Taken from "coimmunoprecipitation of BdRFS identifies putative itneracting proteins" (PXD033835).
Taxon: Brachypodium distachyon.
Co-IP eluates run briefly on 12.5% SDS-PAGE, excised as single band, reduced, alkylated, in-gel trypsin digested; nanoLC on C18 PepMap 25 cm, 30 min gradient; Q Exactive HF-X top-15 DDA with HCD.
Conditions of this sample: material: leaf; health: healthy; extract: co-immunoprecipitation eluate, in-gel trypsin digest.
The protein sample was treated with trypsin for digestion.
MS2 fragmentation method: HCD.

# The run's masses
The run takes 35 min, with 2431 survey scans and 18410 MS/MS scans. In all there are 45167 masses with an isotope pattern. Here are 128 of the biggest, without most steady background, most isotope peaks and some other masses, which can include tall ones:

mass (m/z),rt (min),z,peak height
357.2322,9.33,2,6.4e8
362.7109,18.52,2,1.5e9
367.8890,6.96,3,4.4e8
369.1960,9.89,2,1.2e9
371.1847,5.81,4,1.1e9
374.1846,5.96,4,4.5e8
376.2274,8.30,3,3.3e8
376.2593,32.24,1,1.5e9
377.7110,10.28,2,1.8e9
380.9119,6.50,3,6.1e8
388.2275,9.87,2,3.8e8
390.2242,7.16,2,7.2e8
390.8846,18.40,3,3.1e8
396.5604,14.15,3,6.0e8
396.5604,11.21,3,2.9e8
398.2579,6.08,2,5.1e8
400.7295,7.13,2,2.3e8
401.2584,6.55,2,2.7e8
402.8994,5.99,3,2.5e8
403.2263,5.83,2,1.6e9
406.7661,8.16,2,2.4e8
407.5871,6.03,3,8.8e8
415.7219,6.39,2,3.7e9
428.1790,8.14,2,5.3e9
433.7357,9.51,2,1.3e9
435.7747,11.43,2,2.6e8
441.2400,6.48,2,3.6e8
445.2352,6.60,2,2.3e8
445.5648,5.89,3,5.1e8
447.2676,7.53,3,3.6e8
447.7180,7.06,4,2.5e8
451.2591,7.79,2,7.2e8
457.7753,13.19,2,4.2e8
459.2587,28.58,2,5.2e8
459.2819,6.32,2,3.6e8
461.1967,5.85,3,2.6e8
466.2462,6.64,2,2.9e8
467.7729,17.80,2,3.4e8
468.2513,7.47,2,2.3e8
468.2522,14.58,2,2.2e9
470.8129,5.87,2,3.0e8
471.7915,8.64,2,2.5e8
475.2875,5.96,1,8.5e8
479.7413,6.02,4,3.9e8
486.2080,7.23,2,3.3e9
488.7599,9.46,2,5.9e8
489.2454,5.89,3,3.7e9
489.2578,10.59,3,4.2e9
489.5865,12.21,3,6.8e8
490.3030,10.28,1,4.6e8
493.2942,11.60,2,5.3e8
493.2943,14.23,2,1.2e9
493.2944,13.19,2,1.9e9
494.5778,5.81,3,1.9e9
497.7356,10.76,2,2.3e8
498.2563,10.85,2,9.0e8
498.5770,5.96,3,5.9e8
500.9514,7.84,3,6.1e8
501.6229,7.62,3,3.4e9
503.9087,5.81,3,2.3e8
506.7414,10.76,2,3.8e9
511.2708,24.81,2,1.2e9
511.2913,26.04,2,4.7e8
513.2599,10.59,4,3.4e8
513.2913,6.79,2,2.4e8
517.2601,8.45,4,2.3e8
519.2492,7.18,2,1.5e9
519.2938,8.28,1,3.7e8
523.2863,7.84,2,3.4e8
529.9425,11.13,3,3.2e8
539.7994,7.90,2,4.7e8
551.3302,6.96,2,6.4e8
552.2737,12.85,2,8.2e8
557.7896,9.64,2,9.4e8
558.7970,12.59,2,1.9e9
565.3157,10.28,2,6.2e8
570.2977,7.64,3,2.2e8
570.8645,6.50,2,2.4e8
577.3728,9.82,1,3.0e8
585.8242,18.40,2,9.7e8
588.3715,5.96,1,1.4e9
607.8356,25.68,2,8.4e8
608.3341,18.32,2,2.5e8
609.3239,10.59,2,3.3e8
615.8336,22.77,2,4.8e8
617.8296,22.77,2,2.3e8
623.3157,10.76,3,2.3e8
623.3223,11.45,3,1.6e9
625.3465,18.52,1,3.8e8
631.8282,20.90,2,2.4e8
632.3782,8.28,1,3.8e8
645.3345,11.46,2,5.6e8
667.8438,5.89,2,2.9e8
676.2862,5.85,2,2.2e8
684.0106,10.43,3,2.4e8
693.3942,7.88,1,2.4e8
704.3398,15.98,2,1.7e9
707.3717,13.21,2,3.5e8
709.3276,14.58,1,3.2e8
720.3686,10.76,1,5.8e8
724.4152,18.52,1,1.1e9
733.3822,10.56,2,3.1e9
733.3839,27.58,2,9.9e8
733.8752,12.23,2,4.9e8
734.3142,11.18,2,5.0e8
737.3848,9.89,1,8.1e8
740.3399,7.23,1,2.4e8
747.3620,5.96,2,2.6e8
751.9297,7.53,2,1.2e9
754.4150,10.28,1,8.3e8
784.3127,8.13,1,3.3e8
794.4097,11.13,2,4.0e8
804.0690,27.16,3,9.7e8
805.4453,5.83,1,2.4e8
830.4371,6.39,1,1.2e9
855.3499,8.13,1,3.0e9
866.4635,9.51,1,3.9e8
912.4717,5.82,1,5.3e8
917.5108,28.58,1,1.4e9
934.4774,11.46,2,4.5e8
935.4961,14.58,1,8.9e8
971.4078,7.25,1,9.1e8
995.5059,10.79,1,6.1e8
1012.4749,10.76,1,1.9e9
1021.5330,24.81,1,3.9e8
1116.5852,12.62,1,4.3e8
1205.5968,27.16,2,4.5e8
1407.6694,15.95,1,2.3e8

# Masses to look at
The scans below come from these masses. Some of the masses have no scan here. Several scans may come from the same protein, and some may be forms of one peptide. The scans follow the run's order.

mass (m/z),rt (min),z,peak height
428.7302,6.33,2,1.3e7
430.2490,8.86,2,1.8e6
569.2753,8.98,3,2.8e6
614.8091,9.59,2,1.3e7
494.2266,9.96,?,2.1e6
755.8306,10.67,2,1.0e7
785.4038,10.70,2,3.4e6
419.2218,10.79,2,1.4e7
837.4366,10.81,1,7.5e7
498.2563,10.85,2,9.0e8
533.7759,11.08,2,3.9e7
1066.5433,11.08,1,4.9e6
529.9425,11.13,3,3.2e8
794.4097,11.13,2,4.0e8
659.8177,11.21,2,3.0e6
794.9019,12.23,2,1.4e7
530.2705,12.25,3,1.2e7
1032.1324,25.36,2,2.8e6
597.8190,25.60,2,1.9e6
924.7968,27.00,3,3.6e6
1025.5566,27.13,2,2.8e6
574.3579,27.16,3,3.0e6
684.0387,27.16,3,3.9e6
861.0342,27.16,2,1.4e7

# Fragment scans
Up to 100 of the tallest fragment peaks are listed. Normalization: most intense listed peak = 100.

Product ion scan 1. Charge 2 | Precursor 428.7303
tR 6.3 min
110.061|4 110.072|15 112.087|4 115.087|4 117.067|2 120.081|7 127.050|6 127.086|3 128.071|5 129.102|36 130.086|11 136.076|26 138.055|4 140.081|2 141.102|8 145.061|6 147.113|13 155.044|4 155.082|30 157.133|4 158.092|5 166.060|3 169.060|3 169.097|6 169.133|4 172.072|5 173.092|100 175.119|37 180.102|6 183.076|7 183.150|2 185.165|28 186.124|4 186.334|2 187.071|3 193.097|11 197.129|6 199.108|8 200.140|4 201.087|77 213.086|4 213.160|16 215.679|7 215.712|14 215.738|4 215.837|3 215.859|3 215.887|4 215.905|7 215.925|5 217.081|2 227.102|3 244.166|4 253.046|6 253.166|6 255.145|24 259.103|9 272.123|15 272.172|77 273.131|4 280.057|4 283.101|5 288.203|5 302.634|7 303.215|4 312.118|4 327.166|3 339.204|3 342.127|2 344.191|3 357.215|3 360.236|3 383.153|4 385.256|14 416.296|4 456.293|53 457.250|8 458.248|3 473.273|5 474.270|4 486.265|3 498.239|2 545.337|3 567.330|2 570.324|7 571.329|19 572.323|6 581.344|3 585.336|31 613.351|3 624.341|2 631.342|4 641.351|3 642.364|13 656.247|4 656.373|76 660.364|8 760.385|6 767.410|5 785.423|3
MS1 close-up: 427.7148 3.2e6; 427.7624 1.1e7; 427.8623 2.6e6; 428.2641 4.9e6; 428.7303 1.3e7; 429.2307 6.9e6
Peak labels:
m/z 112.087: imm. R-NH3
m/z 158.092: y(1)-NH3
m/z 173.092: a(2)
m/z 175.119: y(1)
m/z 183.076: b(2)-H2O
m/z 201.087: b(2)
m/z 255.145: y(2)-NH3
m/z 272.123: b(3)
m/z 272.172: y(2)
m/z 383.153: b(4)-H2O
m/z 385.256: y(3)
m/z 456.293: y(4)
m/z 567.330: y(5)-H2O
m/z 585.336: y(5)
m/z 656.373: y(6)
m/z 767.410: y(7)-H2O
m/z 785.423: y(7)
Matches:
* AEAEALPR (99%)
From: sulfate adenylyltransferase (BRADI_5g01950v3, I1IVU3)

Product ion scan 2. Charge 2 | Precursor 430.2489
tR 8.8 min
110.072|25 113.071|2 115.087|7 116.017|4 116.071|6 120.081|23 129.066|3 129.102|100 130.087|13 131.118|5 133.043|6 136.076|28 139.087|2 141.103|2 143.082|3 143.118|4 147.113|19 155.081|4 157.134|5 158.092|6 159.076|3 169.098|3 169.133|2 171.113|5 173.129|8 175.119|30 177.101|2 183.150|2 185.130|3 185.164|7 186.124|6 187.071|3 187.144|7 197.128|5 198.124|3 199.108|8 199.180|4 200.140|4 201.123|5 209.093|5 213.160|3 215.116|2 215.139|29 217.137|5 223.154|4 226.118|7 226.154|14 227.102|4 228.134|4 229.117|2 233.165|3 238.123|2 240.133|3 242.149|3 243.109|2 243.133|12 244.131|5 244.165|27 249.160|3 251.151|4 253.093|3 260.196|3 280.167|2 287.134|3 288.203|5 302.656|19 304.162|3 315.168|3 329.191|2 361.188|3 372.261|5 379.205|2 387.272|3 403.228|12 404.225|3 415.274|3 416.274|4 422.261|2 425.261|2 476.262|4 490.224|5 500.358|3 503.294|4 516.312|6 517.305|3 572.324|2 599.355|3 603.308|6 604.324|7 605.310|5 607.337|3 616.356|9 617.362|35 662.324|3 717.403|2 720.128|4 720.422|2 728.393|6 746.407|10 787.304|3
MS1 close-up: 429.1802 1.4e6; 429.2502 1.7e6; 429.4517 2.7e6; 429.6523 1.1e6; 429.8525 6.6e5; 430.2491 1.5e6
Peak labels:
m/z 158.092: y(1)-NH3
m/z 175.119: y(1)
m/z 215.139: a(2)
m/z 243.133: b(2)
m/z 287.134: y(2)-NH3
m/z 304.162: y(2)
m/z 403.228: y(3)
m/z 516.312: y(4)
m/z 599.355: y(5)-H2O
m/z 617.362: y(5)
m/z 728.393: y(6)-H2O
m/z 746.407: y(6)
Matches:
* LETIVER (99%)
From: 26S proteasome non-ATPase regulatory subunit 1 homolog (LOC100828654, I1J1K3)

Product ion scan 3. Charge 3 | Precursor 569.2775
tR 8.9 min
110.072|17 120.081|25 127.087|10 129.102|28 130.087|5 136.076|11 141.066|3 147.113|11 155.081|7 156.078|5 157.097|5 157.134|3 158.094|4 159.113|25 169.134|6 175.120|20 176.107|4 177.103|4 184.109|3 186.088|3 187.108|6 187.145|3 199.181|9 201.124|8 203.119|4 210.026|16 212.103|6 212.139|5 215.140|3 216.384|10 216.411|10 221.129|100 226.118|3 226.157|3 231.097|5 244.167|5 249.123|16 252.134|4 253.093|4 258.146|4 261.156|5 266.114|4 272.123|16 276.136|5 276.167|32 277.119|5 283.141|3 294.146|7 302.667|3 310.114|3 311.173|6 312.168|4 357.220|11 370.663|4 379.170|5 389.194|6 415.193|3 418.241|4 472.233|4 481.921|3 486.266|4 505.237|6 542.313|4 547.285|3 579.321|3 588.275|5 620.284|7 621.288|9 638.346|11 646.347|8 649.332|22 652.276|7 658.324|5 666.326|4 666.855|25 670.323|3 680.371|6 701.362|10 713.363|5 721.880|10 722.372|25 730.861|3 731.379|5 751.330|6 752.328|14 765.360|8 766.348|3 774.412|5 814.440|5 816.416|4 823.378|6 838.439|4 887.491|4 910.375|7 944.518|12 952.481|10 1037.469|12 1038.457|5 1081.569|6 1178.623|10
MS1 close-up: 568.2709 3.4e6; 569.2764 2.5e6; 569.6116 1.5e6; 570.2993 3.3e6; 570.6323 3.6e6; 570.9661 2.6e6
Peak labels:
m/z 110.072: imm. H
m/z 158.094: y(1)-NH3
m/z 175.120: y(1)
m/z 184.109: a(2)
m/z 212.103: b(2)
m/z 276.167: y(2)
m/z 294.146: b(3)-NH3
m/z 311.173: b(3)
m/z 370.663: b(7)-NH3^2+
m/z 379.170: b(7)^2+
m/z 505.237: y(4)
m/z 588.275: y(5)-CH4SO
m/z 620.284: b(6)
m/z 621.288: y(11)-NH3^2+
m/z 652.276: y(5)
m/z 658.324: b(12)^2+
m/z 701.362: y(6)-CH4SO
m/z 765.360: y(6)
m/z 766.348: b(14)^2+
m/z 814.440: y(7)-CH4SO
Matches:
* NPVHN[Deamidated]GHALLM[Oxidation]NDTR (95%)
From: sulfate adenylyltransferase (BRADI_5g01950v3, I1IVU3)

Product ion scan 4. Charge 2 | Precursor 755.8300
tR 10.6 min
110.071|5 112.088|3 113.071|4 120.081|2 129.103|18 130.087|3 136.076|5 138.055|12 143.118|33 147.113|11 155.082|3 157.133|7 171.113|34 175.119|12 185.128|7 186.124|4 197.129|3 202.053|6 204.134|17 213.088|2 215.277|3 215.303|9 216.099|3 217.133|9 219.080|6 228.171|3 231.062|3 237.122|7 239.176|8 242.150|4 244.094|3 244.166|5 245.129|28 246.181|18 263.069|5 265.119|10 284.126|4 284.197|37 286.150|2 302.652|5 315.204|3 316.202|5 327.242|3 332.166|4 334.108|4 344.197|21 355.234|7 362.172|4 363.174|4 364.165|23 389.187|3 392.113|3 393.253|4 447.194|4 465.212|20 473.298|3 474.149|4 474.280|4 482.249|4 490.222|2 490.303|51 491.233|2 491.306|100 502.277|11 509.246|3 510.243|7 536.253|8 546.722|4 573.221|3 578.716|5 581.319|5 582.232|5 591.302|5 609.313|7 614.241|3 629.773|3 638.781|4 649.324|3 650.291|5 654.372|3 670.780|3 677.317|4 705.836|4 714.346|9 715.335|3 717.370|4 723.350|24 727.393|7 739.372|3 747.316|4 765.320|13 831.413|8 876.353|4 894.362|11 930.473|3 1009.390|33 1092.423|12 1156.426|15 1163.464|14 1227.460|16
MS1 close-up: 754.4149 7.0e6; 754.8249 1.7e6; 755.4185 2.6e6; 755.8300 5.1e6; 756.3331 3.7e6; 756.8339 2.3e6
Peak labels:
m/z 129.103: y(1)-H2O
m/z 130.087: y(1)-NH3
m/z 143.118: a(2)
m/z 147.113: y(1)
m/z 171.113: b(2)
m/z 186.124: y(2)-H2O
m/z 204.134: y(2)
m/z 284.197: b(3)
m/z 327.242: a(4)
m/z 332.166: internal-LAM[Oxidation]
m/z 334.108: internal-AM[Oxidation]D
m/z 355.234: b(4)
m/z 364.165: y(3)
m/z 392.113: internal-M[Oxidation]DE
m/z 447.194: internal-LAM[Oxidation]D
m/z 465.212: y(4)
m/z 474.149: internal-DES[Formyl]N
m/z 536.253: y(5)
m/z 578.716: y(10)^2+
m/z 582.232: y(11)-CH4SO^2+
m/z 614.241: y(11)^2+
m/z 638.781: y(12)-CH4SO^2+
m/z 650.291: y(6)
m/z 670.780: y(12)^2+
m/z 747.316: precursor-NH3^2+
m/z 765.320: y(7)
m/z 876.353: y(8)-H2O
m/z 894.362: y(8)
m/z 1009.390: y(9)
m/z 1092.423: y(10)-CH4SO
m/z 1156.426: y(10)
m/z 1163.464: y(11)-CH4SO
m/z 1227.460: y(11)
Matches:
* GILAM[Oxidation]DES[Formyl]NATC[Carbamidomethyl]GK (90%)
From: Fructose-bisphosphate aldolase (LOC100836194, I1IN47)

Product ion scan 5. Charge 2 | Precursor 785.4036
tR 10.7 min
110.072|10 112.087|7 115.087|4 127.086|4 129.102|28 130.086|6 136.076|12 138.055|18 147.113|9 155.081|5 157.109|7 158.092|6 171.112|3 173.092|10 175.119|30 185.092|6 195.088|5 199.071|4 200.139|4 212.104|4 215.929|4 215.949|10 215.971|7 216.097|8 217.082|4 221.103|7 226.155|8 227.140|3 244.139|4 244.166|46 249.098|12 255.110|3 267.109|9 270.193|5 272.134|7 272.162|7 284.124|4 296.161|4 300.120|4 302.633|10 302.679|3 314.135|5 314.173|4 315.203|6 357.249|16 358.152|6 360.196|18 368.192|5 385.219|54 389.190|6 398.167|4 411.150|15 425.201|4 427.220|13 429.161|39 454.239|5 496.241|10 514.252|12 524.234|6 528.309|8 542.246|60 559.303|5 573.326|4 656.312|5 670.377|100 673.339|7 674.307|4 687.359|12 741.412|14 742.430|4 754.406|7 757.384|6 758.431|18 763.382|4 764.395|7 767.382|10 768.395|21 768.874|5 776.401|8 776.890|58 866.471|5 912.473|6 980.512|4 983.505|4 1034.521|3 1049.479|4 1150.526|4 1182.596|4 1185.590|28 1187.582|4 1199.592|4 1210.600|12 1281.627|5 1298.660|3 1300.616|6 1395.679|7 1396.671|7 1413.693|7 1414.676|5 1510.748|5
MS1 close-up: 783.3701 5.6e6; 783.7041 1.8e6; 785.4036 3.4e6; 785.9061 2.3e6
Peak labels:
m/z 112.087: imm. R-NH3
m/z 157.109: y(1)-H2O
m/z 158.092: y(1)-NH3
m/z 175.119: y(1)
m/z 270.193: b(2)
m/z 272.134: y(2)-NH3
m/z 360.196: y(3)
m/z 368.192: b(3)-NH3
m/z 385.219: b(3)
m/z 454.239: b(4)
m/z 776.401: precursor-H2O^2+
m/z 776.890: precursor-NH3^2+
m/z 866.471: b(8)
m/z 980.512: b(9)
m/z 1185.590: y(11)
m/z 1210.600: b(11)
m/z 1281.627: b(12)
m/z 1300.616: y(12)
m/z 1395.679: b(13)
m/z 1396.671: y(13)-NH3
m/z 1413.693: y(13)
Matches:
* RLDS[Dehydrated]IGLENTEANR (70%)
* RLDSIGLE[Dehydrated]NTEANR (15%)
These differ only in where the modification sits.
From: Fructose-bisphosphate aldolase (LOC100836194, I1IN47)

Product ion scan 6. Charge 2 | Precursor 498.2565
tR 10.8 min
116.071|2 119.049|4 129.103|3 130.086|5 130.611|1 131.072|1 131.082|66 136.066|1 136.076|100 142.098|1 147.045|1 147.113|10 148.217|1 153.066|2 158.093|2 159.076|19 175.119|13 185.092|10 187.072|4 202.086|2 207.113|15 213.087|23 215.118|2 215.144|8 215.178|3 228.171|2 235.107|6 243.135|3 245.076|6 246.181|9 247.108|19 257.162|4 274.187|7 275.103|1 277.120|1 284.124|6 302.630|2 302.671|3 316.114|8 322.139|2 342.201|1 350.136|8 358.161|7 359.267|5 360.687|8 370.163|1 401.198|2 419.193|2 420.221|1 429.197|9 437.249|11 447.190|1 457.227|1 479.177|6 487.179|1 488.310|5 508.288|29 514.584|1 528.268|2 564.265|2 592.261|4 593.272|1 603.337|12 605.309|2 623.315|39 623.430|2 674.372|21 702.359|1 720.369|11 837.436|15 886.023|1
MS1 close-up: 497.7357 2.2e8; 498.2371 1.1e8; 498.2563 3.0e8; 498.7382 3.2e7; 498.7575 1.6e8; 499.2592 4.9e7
Peak labels:
m/z 129.103: y(1)-H2O
m/z 130.086: y(1)-NH3
m/z 131.082: a(2)
m/z 136.076: imm. Y
m/z 147.113: y(1)
m/z 159.076: b(2)
m/z 187.072: internal-AD
m/z 207.113: internal-AY-CO
m/z 228.171: y(2)-H2O
m/z 235.107: internal-AY
m/z 243.135: internal-EL
m/z 245.076: internal-DE
m/z 246.181: y(2)
m/z 316.114: internal-ADE
m/z 322.139: b(3)
m/z 342.201: internal-ELV
m/z 350.136: internal-YAD
m/z 358.161: internal-DEL
m/z 359.267: y(3)
m/z 429.197: internal-ADEL
m/z 457.227: internal-DELV
m/z 479.177: internal-YADE
m/z 488.310: y(4)
m/z 603.337: y(5)
m/z 674.372: y(6)
m/z 837.436: y(7)
Matches:
* SAYADELVK (99%)
From: Fructose-bisphosphate aldolase (LOC100836194, I1IN47)

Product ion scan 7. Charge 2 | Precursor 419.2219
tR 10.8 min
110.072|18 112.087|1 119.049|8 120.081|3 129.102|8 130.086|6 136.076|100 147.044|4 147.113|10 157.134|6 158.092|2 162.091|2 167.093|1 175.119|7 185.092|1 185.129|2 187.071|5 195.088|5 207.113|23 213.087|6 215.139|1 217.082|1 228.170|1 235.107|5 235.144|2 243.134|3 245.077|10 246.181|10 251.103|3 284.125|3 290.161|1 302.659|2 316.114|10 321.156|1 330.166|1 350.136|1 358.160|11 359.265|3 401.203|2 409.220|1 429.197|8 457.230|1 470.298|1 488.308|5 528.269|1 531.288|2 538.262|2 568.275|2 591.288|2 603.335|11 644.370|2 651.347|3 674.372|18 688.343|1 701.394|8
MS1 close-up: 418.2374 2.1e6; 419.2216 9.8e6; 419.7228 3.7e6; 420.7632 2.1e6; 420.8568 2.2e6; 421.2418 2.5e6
Relative to scan 6, the neutral mass is about 158.07 Da lighter. Recurring here: that scan's y(1), y(2), y(3), y(4), y(5) and y(6).
Peak labels:
m/z 129.102: y(1)-H2O
m/z 130.086: y(1)-NH3
m/z 136.076: imm. Y
m/z 147.113: y(1)
m/z 187.071: internal-AD
m/z 207.113: a(2)
m/z 215.139: internal-EL-CO
m/z 217.082: internal-DE-CO
m/z 228.170: y(2)-H2O
m/z 235.107: b(2)
m/z 243.134: internal-EL
m/z 245.077: internal-DE
m/z 246.181: y(2)
m/z 316.114: internal-ADE
m/z 350.136: b(3)
m/z 358.160: internal-DEL
m/z 359.265: y(3)
m/z 429.197: internal-ADEL
m/z 457.230: internal-DELV
m/z 470.298: y(4)-H2O
m/z 488.308: y(4)
m/z 603.335: y(5)
m/z 674.372: y(6)
Matches:
* YADELVK (99%)
From: Fructose-bisphosphate aldolase (LOC100836194, I1IN47)

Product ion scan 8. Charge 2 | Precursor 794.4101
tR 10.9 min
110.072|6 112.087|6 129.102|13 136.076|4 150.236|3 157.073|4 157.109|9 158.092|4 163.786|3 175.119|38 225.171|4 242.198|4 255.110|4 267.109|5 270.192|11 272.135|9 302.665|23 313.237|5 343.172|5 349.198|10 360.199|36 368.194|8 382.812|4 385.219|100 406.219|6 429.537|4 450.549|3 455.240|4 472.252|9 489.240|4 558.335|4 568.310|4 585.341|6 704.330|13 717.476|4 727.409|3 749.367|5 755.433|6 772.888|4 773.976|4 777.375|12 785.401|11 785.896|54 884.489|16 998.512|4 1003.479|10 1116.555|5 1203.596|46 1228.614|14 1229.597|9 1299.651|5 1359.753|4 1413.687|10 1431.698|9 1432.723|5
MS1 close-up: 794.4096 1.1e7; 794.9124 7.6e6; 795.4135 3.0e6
Peak labels:
m/z 112.087: imm. R-NH3
m/z 157.109: y(1)-H2O
m/z 158.092: y(1)-NH3
m/z 175.119: y(1)
m/z 242.198: a(2)
m/z 270.192: b(2)
m/z 272.135: y(2)-NH3
m/z 343.172: y(3)-NH3
m/z 360.199: y(3)
m/z 368.194: b(3)-NH3
m/z 385.219: b(3)
m/z 472.252: b(4)
m/z 489.240: y(4)
m/z 568.310: b(5)-NH3
m/z 585.341: b(5)
m/z 704.330: y(6)
m/z 755.433: b(7)
m/z 785.401: precursor-H2O^2+
m/z 785.896: precursor-NH3^2+
m/z 884.489: b(8)
m/z 998.512: b(9)
m/z 1003.479: y(9)
m/z 1116.555: y(10)
m/z 1203.596: y(11)
m/z 1228.614: b(11)
m/z 1299.651: b(12)
m/z 1413.687: b(13)
m/z 1431.698: y(13)
Matches:
* RLDSIGLENTEANR (99%)
From: Fructose-bisphosphate aldolase (LOC100836194, I1IN47)

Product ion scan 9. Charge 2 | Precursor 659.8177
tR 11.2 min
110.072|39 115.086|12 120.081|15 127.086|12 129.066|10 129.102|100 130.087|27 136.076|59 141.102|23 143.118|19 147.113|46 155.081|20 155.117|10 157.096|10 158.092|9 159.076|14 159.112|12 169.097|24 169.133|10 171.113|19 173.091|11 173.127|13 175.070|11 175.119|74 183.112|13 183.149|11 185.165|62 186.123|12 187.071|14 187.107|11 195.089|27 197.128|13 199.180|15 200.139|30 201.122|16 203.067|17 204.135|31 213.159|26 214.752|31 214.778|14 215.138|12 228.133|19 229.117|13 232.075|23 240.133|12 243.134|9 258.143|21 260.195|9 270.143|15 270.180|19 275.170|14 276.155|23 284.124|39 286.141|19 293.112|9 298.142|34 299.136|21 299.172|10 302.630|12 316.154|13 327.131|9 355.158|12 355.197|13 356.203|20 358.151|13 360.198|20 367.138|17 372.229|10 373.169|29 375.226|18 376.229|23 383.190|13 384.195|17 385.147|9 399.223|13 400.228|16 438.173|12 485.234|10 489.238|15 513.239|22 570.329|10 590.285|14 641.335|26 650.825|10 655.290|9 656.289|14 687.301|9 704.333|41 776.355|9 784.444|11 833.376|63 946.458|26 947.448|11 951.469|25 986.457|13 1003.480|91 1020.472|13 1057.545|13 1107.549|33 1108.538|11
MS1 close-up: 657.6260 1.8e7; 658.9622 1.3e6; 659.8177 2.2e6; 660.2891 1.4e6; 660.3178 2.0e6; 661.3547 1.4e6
Compared with scan 8, the neutral mass is about 269.18 Da lighter. Recurring here: that scan's y(1), y(3), y(4), y(6) and y(9). Shifted by that mass: that scan's b(4) to 203.067 (b(2) here), b(5) to 316.154 (b(3) here).
Peak labels:
m/z 158.092: y(1)-NH3
m/z 175.070: a(2)
m/z 175.119: y(1)
m/z 203.067: b(2)
m/z 240.133: internal-SIG-H2O
m/z 258.143: internal-SIG
m/z 298.142: b(3)-H2O
m/z 316.154: b(3)
m/z 355.158: b(4)-H2O
m/z 360.198: y(3)
m/z 373.169: b(4)
m/z 489.238: y(4)
m/z 590.285: y(5)
m/z 687.301: y(6)-NH3
m/z 704.333: y(6)
m/z 833.376: y(7)
m/z 946.458: y(8)
m/z 986.457: y(9)-NH3
m/z 1003.480: y(9)
Matches:
* DSIGLENTEANR (99%)
From: Fructose-bisphosphate aldolase (LOC100836194, I1IN47)

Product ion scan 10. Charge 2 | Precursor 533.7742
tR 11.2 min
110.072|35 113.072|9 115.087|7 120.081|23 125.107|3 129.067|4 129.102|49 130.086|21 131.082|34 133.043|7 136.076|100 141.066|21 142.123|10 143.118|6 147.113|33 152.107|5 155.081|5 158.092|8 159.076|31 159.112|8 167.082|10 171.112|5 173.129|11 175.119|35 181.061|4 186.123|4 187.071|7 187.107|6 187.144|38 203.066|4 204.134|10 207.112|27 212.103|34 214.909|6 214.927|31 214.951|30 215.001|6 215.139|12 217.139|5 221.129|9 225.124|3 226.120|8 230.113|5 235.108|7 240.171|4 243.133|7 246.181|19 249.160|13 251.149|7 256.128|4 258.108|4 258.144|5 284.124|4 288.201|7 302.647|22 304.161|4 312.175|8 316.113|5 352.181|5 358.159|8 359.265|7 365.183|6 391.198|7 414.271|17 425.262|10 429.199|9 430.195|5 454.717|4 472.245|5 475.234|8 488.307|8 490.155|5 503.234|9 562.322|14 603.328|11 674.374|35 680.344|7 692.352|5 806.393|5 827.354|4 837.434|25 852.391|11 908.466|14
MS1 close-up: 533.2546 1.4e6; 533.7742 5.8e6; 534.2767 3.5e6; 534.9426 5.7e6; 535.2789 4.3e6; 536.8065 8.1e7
Against scan 6, the neutral mass is about 71.04 Da heavier. Shared peaks include that scan's y(1), y(2), y(3), y(4), y(5), y(6) and y(7). Shifted by that mass: that scan's b(2) to 230.113 (b(3) here).
Peak labels:
m/z 129.102: y(1)-H2O
m/z 130.086: y(1)-NH3
m/z 131.082: a(2)
m/z 136.076: imm. Y
m/z 141.066: b(2)-H2O
m/z 147.113: y(1)
m/z 159.076: b(2)
m/z 212.103: b(3)-H2O
m/z 230.113: b(3)
m/z 246.181: y(2)
m/z 316.113: internal-ADE
m/z 358.159: internal-DEL
m/z 359.265: y(3)
m/z 429.199: internal-ADEL
m/z 488.307: y(4)
m/z 603.328: y(5)
m/z 674.374: y(6)
m/z 837.434: y(7)
m/z 908.466: y(8)
Matches:
* ASAYADELVK (99%)
From: Fructose-bisphosphate aldolase (LOC100836194, I1IN47)

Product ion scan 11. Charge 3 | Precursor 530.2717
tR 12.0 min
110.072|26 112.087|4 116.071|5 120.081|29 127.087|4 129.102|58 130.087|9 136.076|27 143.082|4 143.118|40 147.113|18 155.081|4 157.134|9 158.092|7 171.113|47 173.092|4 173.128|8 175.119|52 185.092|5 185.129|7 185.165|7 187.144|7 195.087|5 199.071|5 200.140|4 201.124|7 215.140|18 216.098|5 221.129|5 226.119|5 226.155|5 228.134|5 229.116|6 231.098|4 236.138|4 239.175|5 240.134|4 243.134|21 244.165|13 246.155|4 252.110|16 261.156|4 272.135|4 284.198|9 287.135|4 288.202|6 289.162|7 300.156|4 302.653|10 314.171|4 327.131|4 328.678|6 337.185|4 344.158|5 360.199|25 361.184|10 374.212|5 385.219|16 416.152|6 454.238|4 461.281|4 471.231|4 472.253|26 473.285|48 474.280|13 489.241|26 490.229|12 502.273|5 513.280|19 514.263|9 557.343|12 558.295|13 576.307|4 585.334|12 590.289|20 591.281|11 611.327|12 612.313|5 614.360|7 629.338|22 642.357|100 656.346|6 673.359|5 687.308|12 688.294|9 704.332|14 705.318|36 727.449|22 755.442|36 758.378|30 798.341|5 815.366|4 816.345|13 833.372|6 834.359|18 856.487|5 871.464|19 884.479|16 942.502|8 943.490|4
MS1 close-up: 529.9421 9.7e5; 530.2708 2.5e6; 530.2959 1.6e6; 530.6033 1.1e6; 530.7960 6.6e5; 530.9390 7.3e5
Relative to scan 8, this peptide measures about 0.99 Da heavier. Recurring here: that scan's b(3), b(4), b(5), b(7), b(8), y(1), y(3) and y(4). Shifted by that mass: that scan's y(6) to 705.318.
Peak labels:
m/z 112.087: imm. R-NH3
m/z 127.087: b(2)-NH3^2+
m/z 158.092: y(1)-NH3
m/z 175.119: y(1)
m/z 272.135: y(2)-NH3
m/z 284.198: internal-IGL
m/z 287.135: y(5)-NH3^2+
m/z 289.162: y(2)
m/z 300.156: internal-GLE
m/z 344.158: y(6)-H2O^2+
m/z 360.199: y(3)
m/z 385.219: b(3)
m/z 454.238: b(4)-H2O
m/z 471.231: y(4)-H2O
m/z 472.253: b(4)
m/z 489.241: y(4)
m/z 557.343: a(5)
m/z 585.334: b(5)
m/z 590.289: y(5)
m/z 614.360: a(6)
m/z 642.357: b(6)
m/z 687.308: y(6)-H2O
m/z 688.294: y(6)-NH3
m/z 705.318: y(6)
m/z 727.449: a(7)
m/z 755.442: b(7)
m/z 816.345: y(7)-H2O
m/z 834.359: y(7)
m/z 856.487: a(8)
m/z 884.479: b(8)
Matches:
* RLDSIGLEN[Deamidated]TEANR (95%)
From: Fructose-bisphosphate aldolase (LOC100836194, I1IN47)

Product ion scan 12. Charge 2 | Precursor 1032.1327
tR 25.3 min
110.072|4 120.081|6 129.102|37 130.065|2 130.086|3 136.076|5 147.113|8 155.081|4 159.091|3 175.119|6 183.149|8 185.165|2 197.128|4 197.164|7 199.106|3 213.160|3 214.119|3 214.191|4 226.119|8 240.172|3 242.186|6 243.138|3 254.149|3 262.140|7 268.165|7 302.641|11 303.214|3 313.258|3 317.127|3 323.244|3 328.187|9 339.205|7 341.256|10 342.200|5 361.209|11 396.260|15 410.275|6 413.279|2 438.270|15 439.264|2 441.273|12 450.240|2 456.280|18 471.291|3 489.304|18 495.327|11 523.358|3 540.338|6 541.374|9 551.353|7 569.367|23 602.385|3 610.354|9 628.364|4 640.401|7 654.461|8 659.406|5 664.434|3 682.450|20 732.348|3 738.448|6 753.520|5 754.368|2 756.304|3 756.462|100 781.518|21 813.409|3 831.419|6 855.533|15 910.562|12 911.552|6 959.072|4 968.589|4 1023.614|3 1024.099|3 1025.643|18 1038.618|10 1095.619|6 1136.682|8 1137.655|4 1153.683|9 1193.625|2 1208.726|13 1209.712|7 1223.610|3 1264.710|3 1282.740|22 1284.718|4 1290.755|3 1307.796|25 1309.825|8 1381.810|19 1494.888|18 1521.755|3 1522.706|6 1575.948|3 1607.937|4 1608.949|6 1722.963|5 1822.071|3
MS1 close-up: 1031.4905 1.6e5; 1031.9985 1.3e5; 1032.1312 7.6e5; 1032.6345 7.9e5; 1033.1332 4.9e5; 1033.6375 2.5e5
Peak labels:
m/z 129.102: y(1)-H2O
m/z 130.086: y(1)-NH3
m/z 147.113: y(1)
m/z 155.081: internal-PG
m/z 185.165: internal-IV-CO
m/z 197.128: internal-VP
m/z 213.160: internal-IV
m/z 214.191: a(2)
m/z 242.186: b(2)
m/z 254.149: internal-VPG
m/z 262.140: y(2)
m/z 268.165: internal-PGI
m/z 313.258: a(3)
m/z 323.244: b(3)-H2O
m/z 328.187: internal-IVD
m/z 341.256: b(3)
m/z 342.200: internal-DIL
m/z 361.209: y(3)
m/z 396.260: internal-PGIK
m/z 438.270: b(4)-H2O
m/z 441.273: internal-IVDI
m/z 456.280: b(4)
m/z 471.291: y(4)-H2O
m/z 489.304: y(4)
m/z 495.327: internal-PGIKV
m/z 541.374: a(5)
m/z 551.353: b(5)-H2O
m/z 569.367: b(5)
m/z 602.385: y(5)
m/z 610.354: internal-PGIKVD
m/z 659.406: y(6)
m/z 664.434: b(6)-H2O
m/z 682.450: b(6)
m/z 738.448: y(7)-H2O
m/z 753.520: a(7)
m/z 756.462: y(7)
m/z 781.518: b(7)
m/z 855.533: y(8)
m/z 910.562: b(8)
m/z 911.552: y(17)^2+
m/z 959.072: b(18)^2+
m/z 1023.614: precursor-NH3^2+
m/z 1025.643: y(10)
m/z 1038.618: b(9)
m/z 1136.682: y(11)-NH3
m/z 1153.683: y(11)
m/z 1208.726: b(11)
m/z 1264.710: y(12)-H2O
m/z 1282.740: y(12)
m/z 1290.755: b(12)-NH3
m/z 1307.796: b(12)
m/z 1381.810: y(13)
m/z 1494.888: y(14)
m/z 1822.071: y(17)
Matches:
* KIVDILVEQGIVPGIKVDK (99%)
From: Fructose-bisphosphate aldolase (LOC100836194, I1IN47)

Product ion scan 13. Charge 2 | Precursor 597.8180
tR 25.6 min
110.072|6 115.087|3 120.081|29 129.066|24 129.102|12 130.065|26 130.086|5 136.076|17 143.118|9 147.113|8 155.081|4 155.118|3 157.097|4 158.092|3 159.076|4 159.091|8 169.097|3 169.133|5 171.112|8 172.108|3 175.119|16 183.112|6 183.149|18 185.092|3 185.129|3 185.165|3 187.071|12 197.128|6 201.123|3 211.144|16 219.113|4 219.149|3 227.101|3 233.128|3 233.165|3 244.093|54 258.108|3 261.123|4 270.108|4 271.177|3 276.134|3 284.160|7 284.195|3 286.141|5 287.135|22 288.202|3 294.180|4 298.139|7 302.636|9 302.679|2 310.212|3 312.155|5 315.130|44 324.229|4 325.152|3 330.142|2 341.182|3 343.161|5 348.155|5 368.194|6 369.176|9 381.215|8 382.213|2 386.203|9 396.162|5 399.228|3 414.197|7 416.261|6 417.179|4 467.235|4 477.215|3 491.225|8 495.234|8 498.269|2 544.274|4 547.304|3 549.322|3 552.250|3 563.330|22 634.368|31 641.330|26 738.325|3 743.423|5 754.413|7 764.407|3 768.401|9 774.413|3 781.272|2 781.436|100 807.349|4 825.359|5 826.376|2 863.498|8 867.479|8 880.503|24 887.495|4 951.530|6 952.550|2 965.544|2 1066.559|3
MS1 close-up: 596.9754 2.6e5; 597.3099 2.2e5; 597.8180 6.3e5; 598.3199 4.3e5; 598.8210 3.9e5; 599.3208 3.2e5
Peak labels:
m/z 120.081: imm. F
m/z 129.066: b(2)
m/z 143.118: internal-AV-CO
m/z 158.092: y(1)-NH3
m/z 159.076: internal-AD-CO
m/z 171.112: internal-AV
m/z 175.119: y(1)
m/z 187.071: internal-AD
m/z 219.113: internal-FA
m/z 244.093: b(3)
m/z 258.108: internal-ADA
m/z 271.177: y(2)-NH3
m/z 276.134: internal-FQ
m/z 286.141: internal-DAV
m/z 287.135: a(4)
m/z 288.202: y(2)
m/z 315.130: b(4)
m/z 386.203: a(5)
m/z 414.197: b(5)
m/z 416.261: y(3)
m/z 563.330: y(4)
m/z 634.368: y(5)
m/z 764.407: y(6)-NH3
m/z 781.436: y(6)
m/z 880.503: y(7)
m/z 1066.559: y(9)
Matches:
* GADAVFAFQLR (99%)
From: sulfate adenylyltransferase (BRADI_5g01950v3, I1IVU3)

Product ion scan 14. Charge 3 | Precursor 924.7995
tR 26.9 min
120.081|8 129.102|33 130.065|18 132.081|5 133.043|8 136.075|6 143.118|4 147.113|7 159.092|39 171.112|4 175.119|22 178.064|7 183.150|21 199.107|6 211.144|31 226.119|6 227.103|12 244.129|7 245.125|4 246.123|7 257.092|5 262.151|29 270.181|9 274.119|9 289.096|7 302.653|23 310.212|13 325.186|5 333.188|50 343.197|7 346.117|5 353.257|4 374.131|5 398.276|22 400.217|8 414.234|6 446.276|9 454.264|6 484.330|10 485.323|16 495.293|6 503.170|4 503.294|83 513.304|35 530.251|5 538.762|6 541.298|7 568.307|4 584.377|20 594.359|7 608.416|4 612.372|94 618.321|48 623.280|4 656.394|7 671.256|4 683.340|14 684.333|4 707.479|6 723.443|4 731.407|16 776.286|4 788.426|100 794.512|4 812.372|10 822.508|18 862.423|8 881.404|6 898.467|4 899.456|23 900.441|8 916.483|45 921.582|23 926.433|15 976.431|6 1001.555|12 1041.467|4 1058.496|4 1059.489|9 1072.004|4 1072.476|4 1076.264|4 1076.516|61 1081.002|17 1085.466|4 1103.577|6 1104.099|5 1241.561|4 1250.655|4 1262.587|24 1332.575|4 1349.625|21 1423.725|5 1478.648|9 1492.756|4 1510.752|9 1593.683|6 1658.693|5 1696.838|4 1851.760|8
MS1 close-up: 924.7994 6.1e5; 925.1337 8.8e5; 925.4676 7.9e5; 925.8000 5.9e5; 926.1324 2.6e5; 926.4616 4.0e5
Peak labels:
m/z 133.043: imm. C(cam)
m/z 143.118: internal-GL-CO
m/z 159.092: imm. W
m/z 171.112: internal-GL
m/z 175.119: y(1)
m/z 183.150: internal-PL-CO
m/z 211.144: internal-PL
m/z 244.129: internal-DK
m/z 245.125: y(2)-NH3
m/z 246.123: internal-SW-CO
m/z 262.151: y(2)
m/z 270.181: internal-GLV
m/z 274.119: internal-SW
m/z 289.096: internal-C[Carbamidomethyl]Q
m/z 310.212: internal-LVP
m/z 325.186: b(3)-H2O
m/z 333.188: y(3)
m/z 343.197: b(3)
m/z 346.117: internal-C[Carbamidomethyl]QG
m/z 374.131: internal-GSND
m/z 398.276: internal-KGLV
m/z 400.217: b(4)
m/z 414.234: internal-DKGL
m/z 446.276: y(4)
m/z 454.264: internal-PLVGS
m/z 495.293: b(5)-H2O
m/z 503.294: y(5)
m/z 513.304: b(5)
m/z 530.251: y(10)-NH3^2+
m/z 538.762: y(10)^2+
m/z 568.307: internal-PLVGSN
m/z 584.377: a(6)
m/z 594.359: b(6)-H2O
m/z 612.372: b(6)
m/z 618.321: y(6)
m/z 623.280: y(11)-NH3^2+
m/z 731.407: y(7)
m/z 788.426: y(8)
m/z 794.512: a(8)
m/z 822.508: b(8)
m/z 898.467: y(9)-H2O
m/z 899.456: y(9)-NH3
m/z 916.483: y(9)
m/z 921.582: b(9)
m/z 1058.496: y(10)-H2O
m/z 1059.489: y(10)-NH3
m/z 1072.004: y(20)-H2O^2+
m/z 1076.516: y(10)
m/z 1081.002: y(20)^2+
m/z 1262.587: y(11)
m/z 1349.625: y(12)
m/z 1492.756: b(15)-H2O
m/z 1593.683: y(14)
m/z 1696.838: b(16)
Matches:
* VDKGLVPLVGSNDESWC[Carbamidomethyl]QGLDGLASR (99%)
From: Fructose-bisphosphate aldolase (LOC100836194, I1IN47)

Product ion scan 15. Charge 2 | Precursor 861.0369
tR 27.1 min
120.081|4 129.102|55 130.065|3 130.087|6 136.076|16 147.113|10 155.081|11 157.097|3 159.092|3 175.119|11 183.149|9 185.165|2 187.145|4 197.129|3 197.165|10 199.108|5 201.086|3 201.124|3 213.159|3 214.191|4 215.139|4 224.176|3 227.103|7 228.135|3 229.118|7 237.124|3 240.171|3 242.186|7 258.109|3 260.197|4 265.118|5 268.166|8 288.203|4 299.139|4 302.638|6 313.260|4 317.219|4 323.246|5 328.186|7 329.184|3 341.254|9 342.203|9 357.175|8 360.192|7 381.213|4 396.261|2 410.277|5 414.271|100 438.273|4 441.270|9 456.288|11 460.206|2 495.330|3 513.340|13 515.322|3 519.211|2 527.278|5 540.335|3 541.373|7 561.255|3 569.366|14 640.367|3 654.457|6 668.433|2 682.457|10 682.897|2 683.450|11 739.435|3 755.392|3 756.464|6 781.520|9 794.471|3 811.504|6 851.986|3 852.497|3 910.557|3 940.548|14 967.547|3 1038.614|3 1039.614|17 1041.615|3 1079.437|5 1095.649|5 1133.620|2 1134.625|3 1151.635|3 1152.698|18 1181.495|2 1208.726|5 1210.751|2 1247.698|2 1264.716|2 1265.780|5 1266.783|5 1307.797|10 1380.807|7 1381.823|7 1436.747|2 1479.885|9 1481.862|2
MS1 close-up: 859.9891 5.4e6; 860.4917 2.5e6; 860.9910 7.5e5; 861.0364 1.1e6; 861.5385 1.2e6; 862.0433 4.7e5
Relative to scan 12, this peptide measures about 342.19 Da lighter. Shared peaks include that scan's b(5), b(6), b(7), b(8), b(9), b(11), b(12) and y(1). Moved by the same mass: scan 12's y(5) to 260.197 (y(2) here), y(6) to 317.219 (y(3) here), y(7) to 414.271 (y(4) here), y(8) to 513.340 (y(5) here), y(10) to 683.450 (y(7) here).
Peak labels:
m/z 129.102: y(1)-H2O
m/z 130.087: y(1)-NH3
m/z 147.113: y(1)
m/z 155.081: internal-PG
m/z 185.165: internal-IV-CO
m/z 197.129: internal-VP
m/z 201.124: internal-DI-CO
m/z 213.159: internal-IV
m/z 214.191: a(2)
m/z 224.176: b(2)-H2O
m/z 229.118: internal-DI
m/z 242.186: b(2)
m/z 258.109: internal-EQ
m/z 260.197: y(2)
m/z 268.166: internal-PGI
m/z 313.260: a(3)
m/z 317.219: y(3)
m/z 323.246: b(3)-H2O
m/z 328.186: internal-IVD
m/z 341.254: b(3)
m/z 342.203: internal-DIL
m/z 357.175: internal-VEQ
m/z 396.261: y(4)-H2O
m/z 414.271: y(4)
m/z 438.273: b(4)-H2O
m/z 441.270: internal-IVDI
m/z 456.288: b(4)
m/z 513.340: y(5)
m/z 541.373: a(5)
m/z 569.366: b(5)
m/z 654.457: a(6)
m/z 682.457: b(6)
m/z 683.450: y(7)
m/z 781.520: b(7)
m/z 794.471: y(8)-NH3
m/z 811.504: y(8)
m/z 910.557: b(8)
m/z 940.548: y(9)
m/z 1038.614: b(9)
m/z 1039.614: y(10)
m/z 1095.649: b(10)
m/z 1152.698: y(11)
m/z 1208.726: b(11)
m/z 1265.780: y(12)
m/z 1266.783: y(12) iso1
m/z 1307.797: b(12)
m/z 1380.807: y(13)
m/z 1479.885: y(14)
Matches:
* KIVDILVEQGIVPGIK (99%)
From: Fructose-bisphosphate aldolase (LOC100836194, I1IN47)

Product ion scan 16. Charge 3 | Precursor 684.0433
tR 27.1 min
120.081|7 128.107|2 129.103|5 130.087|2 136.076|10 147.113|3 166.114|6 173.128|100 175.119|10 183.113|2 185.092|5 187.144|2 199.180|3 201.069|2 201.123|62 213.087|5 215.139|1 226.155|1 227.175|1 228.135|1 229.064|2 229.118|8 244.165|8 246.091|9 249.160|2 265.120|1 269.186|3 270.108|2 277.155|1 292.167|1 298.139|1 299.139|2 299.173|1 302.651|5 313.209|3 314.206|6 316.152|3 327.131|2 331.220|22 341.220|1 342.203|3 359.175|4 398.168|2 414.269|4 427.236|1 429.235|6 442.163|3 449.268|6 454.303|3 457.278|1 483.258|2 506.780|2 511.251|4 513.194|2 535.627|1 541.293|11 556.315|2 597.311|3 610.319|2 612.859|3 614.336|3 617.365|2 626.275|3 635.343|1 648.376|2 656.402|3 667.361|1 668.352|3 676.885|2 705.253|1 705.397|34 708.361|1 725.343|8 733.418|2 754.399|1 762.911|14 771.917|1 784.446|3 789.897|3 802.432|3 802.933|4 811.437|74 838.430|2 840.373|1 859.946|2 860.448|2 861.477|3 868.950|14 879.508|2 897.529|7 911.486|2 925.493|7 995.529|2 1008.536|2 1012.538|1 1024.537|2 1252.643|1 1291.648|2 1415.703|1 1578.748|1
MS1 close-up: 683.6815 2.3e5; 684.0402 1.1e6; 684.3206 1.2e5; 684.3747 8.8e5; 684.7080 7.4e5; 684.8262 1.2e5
Peak labels:
m/z 166.114: y(2)^2+
m/z 173.128: a(2)
m/z 175.119: y(1)
m/z 183.113: b(2)-H2O
m/z 185.092: internal-DP-CO
m/z 199.180: internal-LI-CO
m/z 201.123: b(2)
m/z 213.087: internal-DP
m/z 227.175: internal-LI
m/z 229.118: internal-ID
m/z 270.108: internal-PDG
m/z 299.173: internal-GGAL
m/z 313.209: y(2)-H2O
m/z 314.206: b(3)
m/z 327.131: internal-PDGG
m/z 331.220: y(2)
m/z 341.220: internal-GALV
m/z 342.203: internal-LID
m/z 398.168: internal-PDGGA
m/z 429.235: b(4)
m/z 449.268: y(8)^2+
m/z 506.780: y(9)^2+
m/z 511.251: internal-PDGGAL
m/z 556.315: y(10)^2+
m/z 597.311: y(5)-NH3
m/z 612.859: y(11)^2+
m/z 614.336: y(5)
m/z 648.376: y(12)^2+
m/z 667.361: y(6)-H2O
m/z 668.352: y(6)-NH3
m/z 676.885: y(13)^2+
m/z 705.397: y(14)^2+
m/z 754.399: y(15)-NH3^2+
m/z 762.911: y(15)^2+
m/z 784.446: y(7)
m/z 802.432: y(16)-H2O^2+
m/z 802.933: y(16)-H2O^2+ iso1
m/z 811.437: y(16)^2+
m/z 859.946: y(17)-H2O^2+
m/z 860.448: y(17)-H2O^2+ iso1
m/z 868.950: y(17)^2+
m/z 879.508: y(8)-H2O
m/z 897.529: y(8)
m/z 925.493: y(18)^2+
m/z 995.529: y(9)-NH3
Matches:
* SLIDPDGGALVDLVAPADRR (90%)
From: sulfate adenylyltransferase (BRADI_5g01950v3, I1IVU3)

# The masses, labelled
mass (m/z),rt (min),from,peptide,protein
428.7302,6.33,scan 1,AEAEALPR,sulfate adenylyltransferase (I1IVU3)
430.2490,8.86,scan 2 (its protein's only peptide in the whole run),LETIVER,26S proteasome non-ATPase regulatory subunit 1 homolog (I1J1K3) (rests on one peptide)
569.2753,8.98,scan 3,NPVHN[Deamidated]GHALLM[Oxidation]NDTR,sulfate adenylyltransferase (I1IVU3)
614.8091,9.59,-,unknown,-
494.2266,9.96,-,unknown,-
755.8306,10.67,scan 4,GILAM[Oxidation]DES[Formyl]NATC[Carbamidomethyl]GK,Fructose-bisphosphate aldolase (I1IN47)
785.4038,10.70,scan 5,RLDS[Dehydrated]IGLENTEANR (site uncertain),Fructose-bisphosphate aldolase (I1IN47)
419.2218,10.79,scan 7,YADELVK,Fructose-bisphosphate aldolase (I1IN47)
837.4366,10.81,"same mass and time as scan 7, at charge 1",YADELVK,Fructose-bisphosphate aldolase (I1IN47)
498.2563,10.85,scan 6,SAYADELVK,Fructose-bisphosphate aldolase (I1IN47)
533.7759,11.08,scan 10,ASAYADELVK,Fructose-bisphosphate aldolase (I1IN47)
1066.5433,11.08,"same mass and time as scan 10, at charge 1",ASAYADELVK,Fructose-bisphosphate aldolase (I1IN47)
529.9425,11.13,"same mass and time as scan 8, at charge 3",RLDSIGLENTEANR,Fructose-bisphosphate aldolase (I1IN47)
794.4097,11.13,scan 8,RLDSIGLENTEANR,Fructose-bisphosphate aldolase (I1IN47)
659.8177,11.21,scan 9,DSIGLENTEANR,Fructose-bisphosphate aldolase (I1IN47)
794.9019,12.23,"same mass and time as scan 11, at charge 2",RLDSIGLEN[Deamidated]TEANR,Fructose-bisphosphate aldolase (I1IN47)
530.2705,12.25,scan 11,RLDSIGLEN[Deamidated]TEANR,Fructose-bisphosphate aldolase (I1IN47)
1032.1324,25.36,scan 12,KIVDILVEQGIVPGIKVDK,Fructose-bisphosphate aldolase (I1IN47)
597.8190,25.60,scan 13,GADAVFAFQLR,sulfate adenylyltransferase (I1IVU3)
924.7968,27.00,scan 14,VDKGLVPLVGSNDESWC[Carbamidomethyl]QGLDGLASR,Fructose-bisphosphate aldolase (I1IN47)
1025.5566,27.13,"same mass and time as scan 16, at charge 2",SLIDPDGGALVDLVAPADRR,sulfate adenylyltransferase (I1IVU3)
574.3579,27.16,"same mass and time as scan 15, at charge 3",KIVDILVEQGIVPGIK,Fructose-bisphosphate aldolase (I1IN47)
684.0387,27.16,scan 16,SLIDPDGGALVDLVAPADRR,sulfate adenylyltransferase (I1IVU3)
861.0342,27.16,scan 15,KIVDILVEQGIVPGIK,Fructose-bisphosphate aldolase (I1IN47)

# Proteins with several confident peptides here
- Scans 1, 3, 13 and 16: 4 peptides of sulfate adenylyltransferase (BRADI_5g01950v3, I1IVU3). These scans cover residues 68-87, 92-99 and 258-283 of its 480 residues.
- Scans 4, 5, 6, 7, 8, 9, 10, 11, 12, 14 and 15: 9 peptides of Fructose-bisphosphate aldolase (LOC100836194, I1IN47). These scans cover residues 38-47, 58-85 and 121-162 of its 388 residues.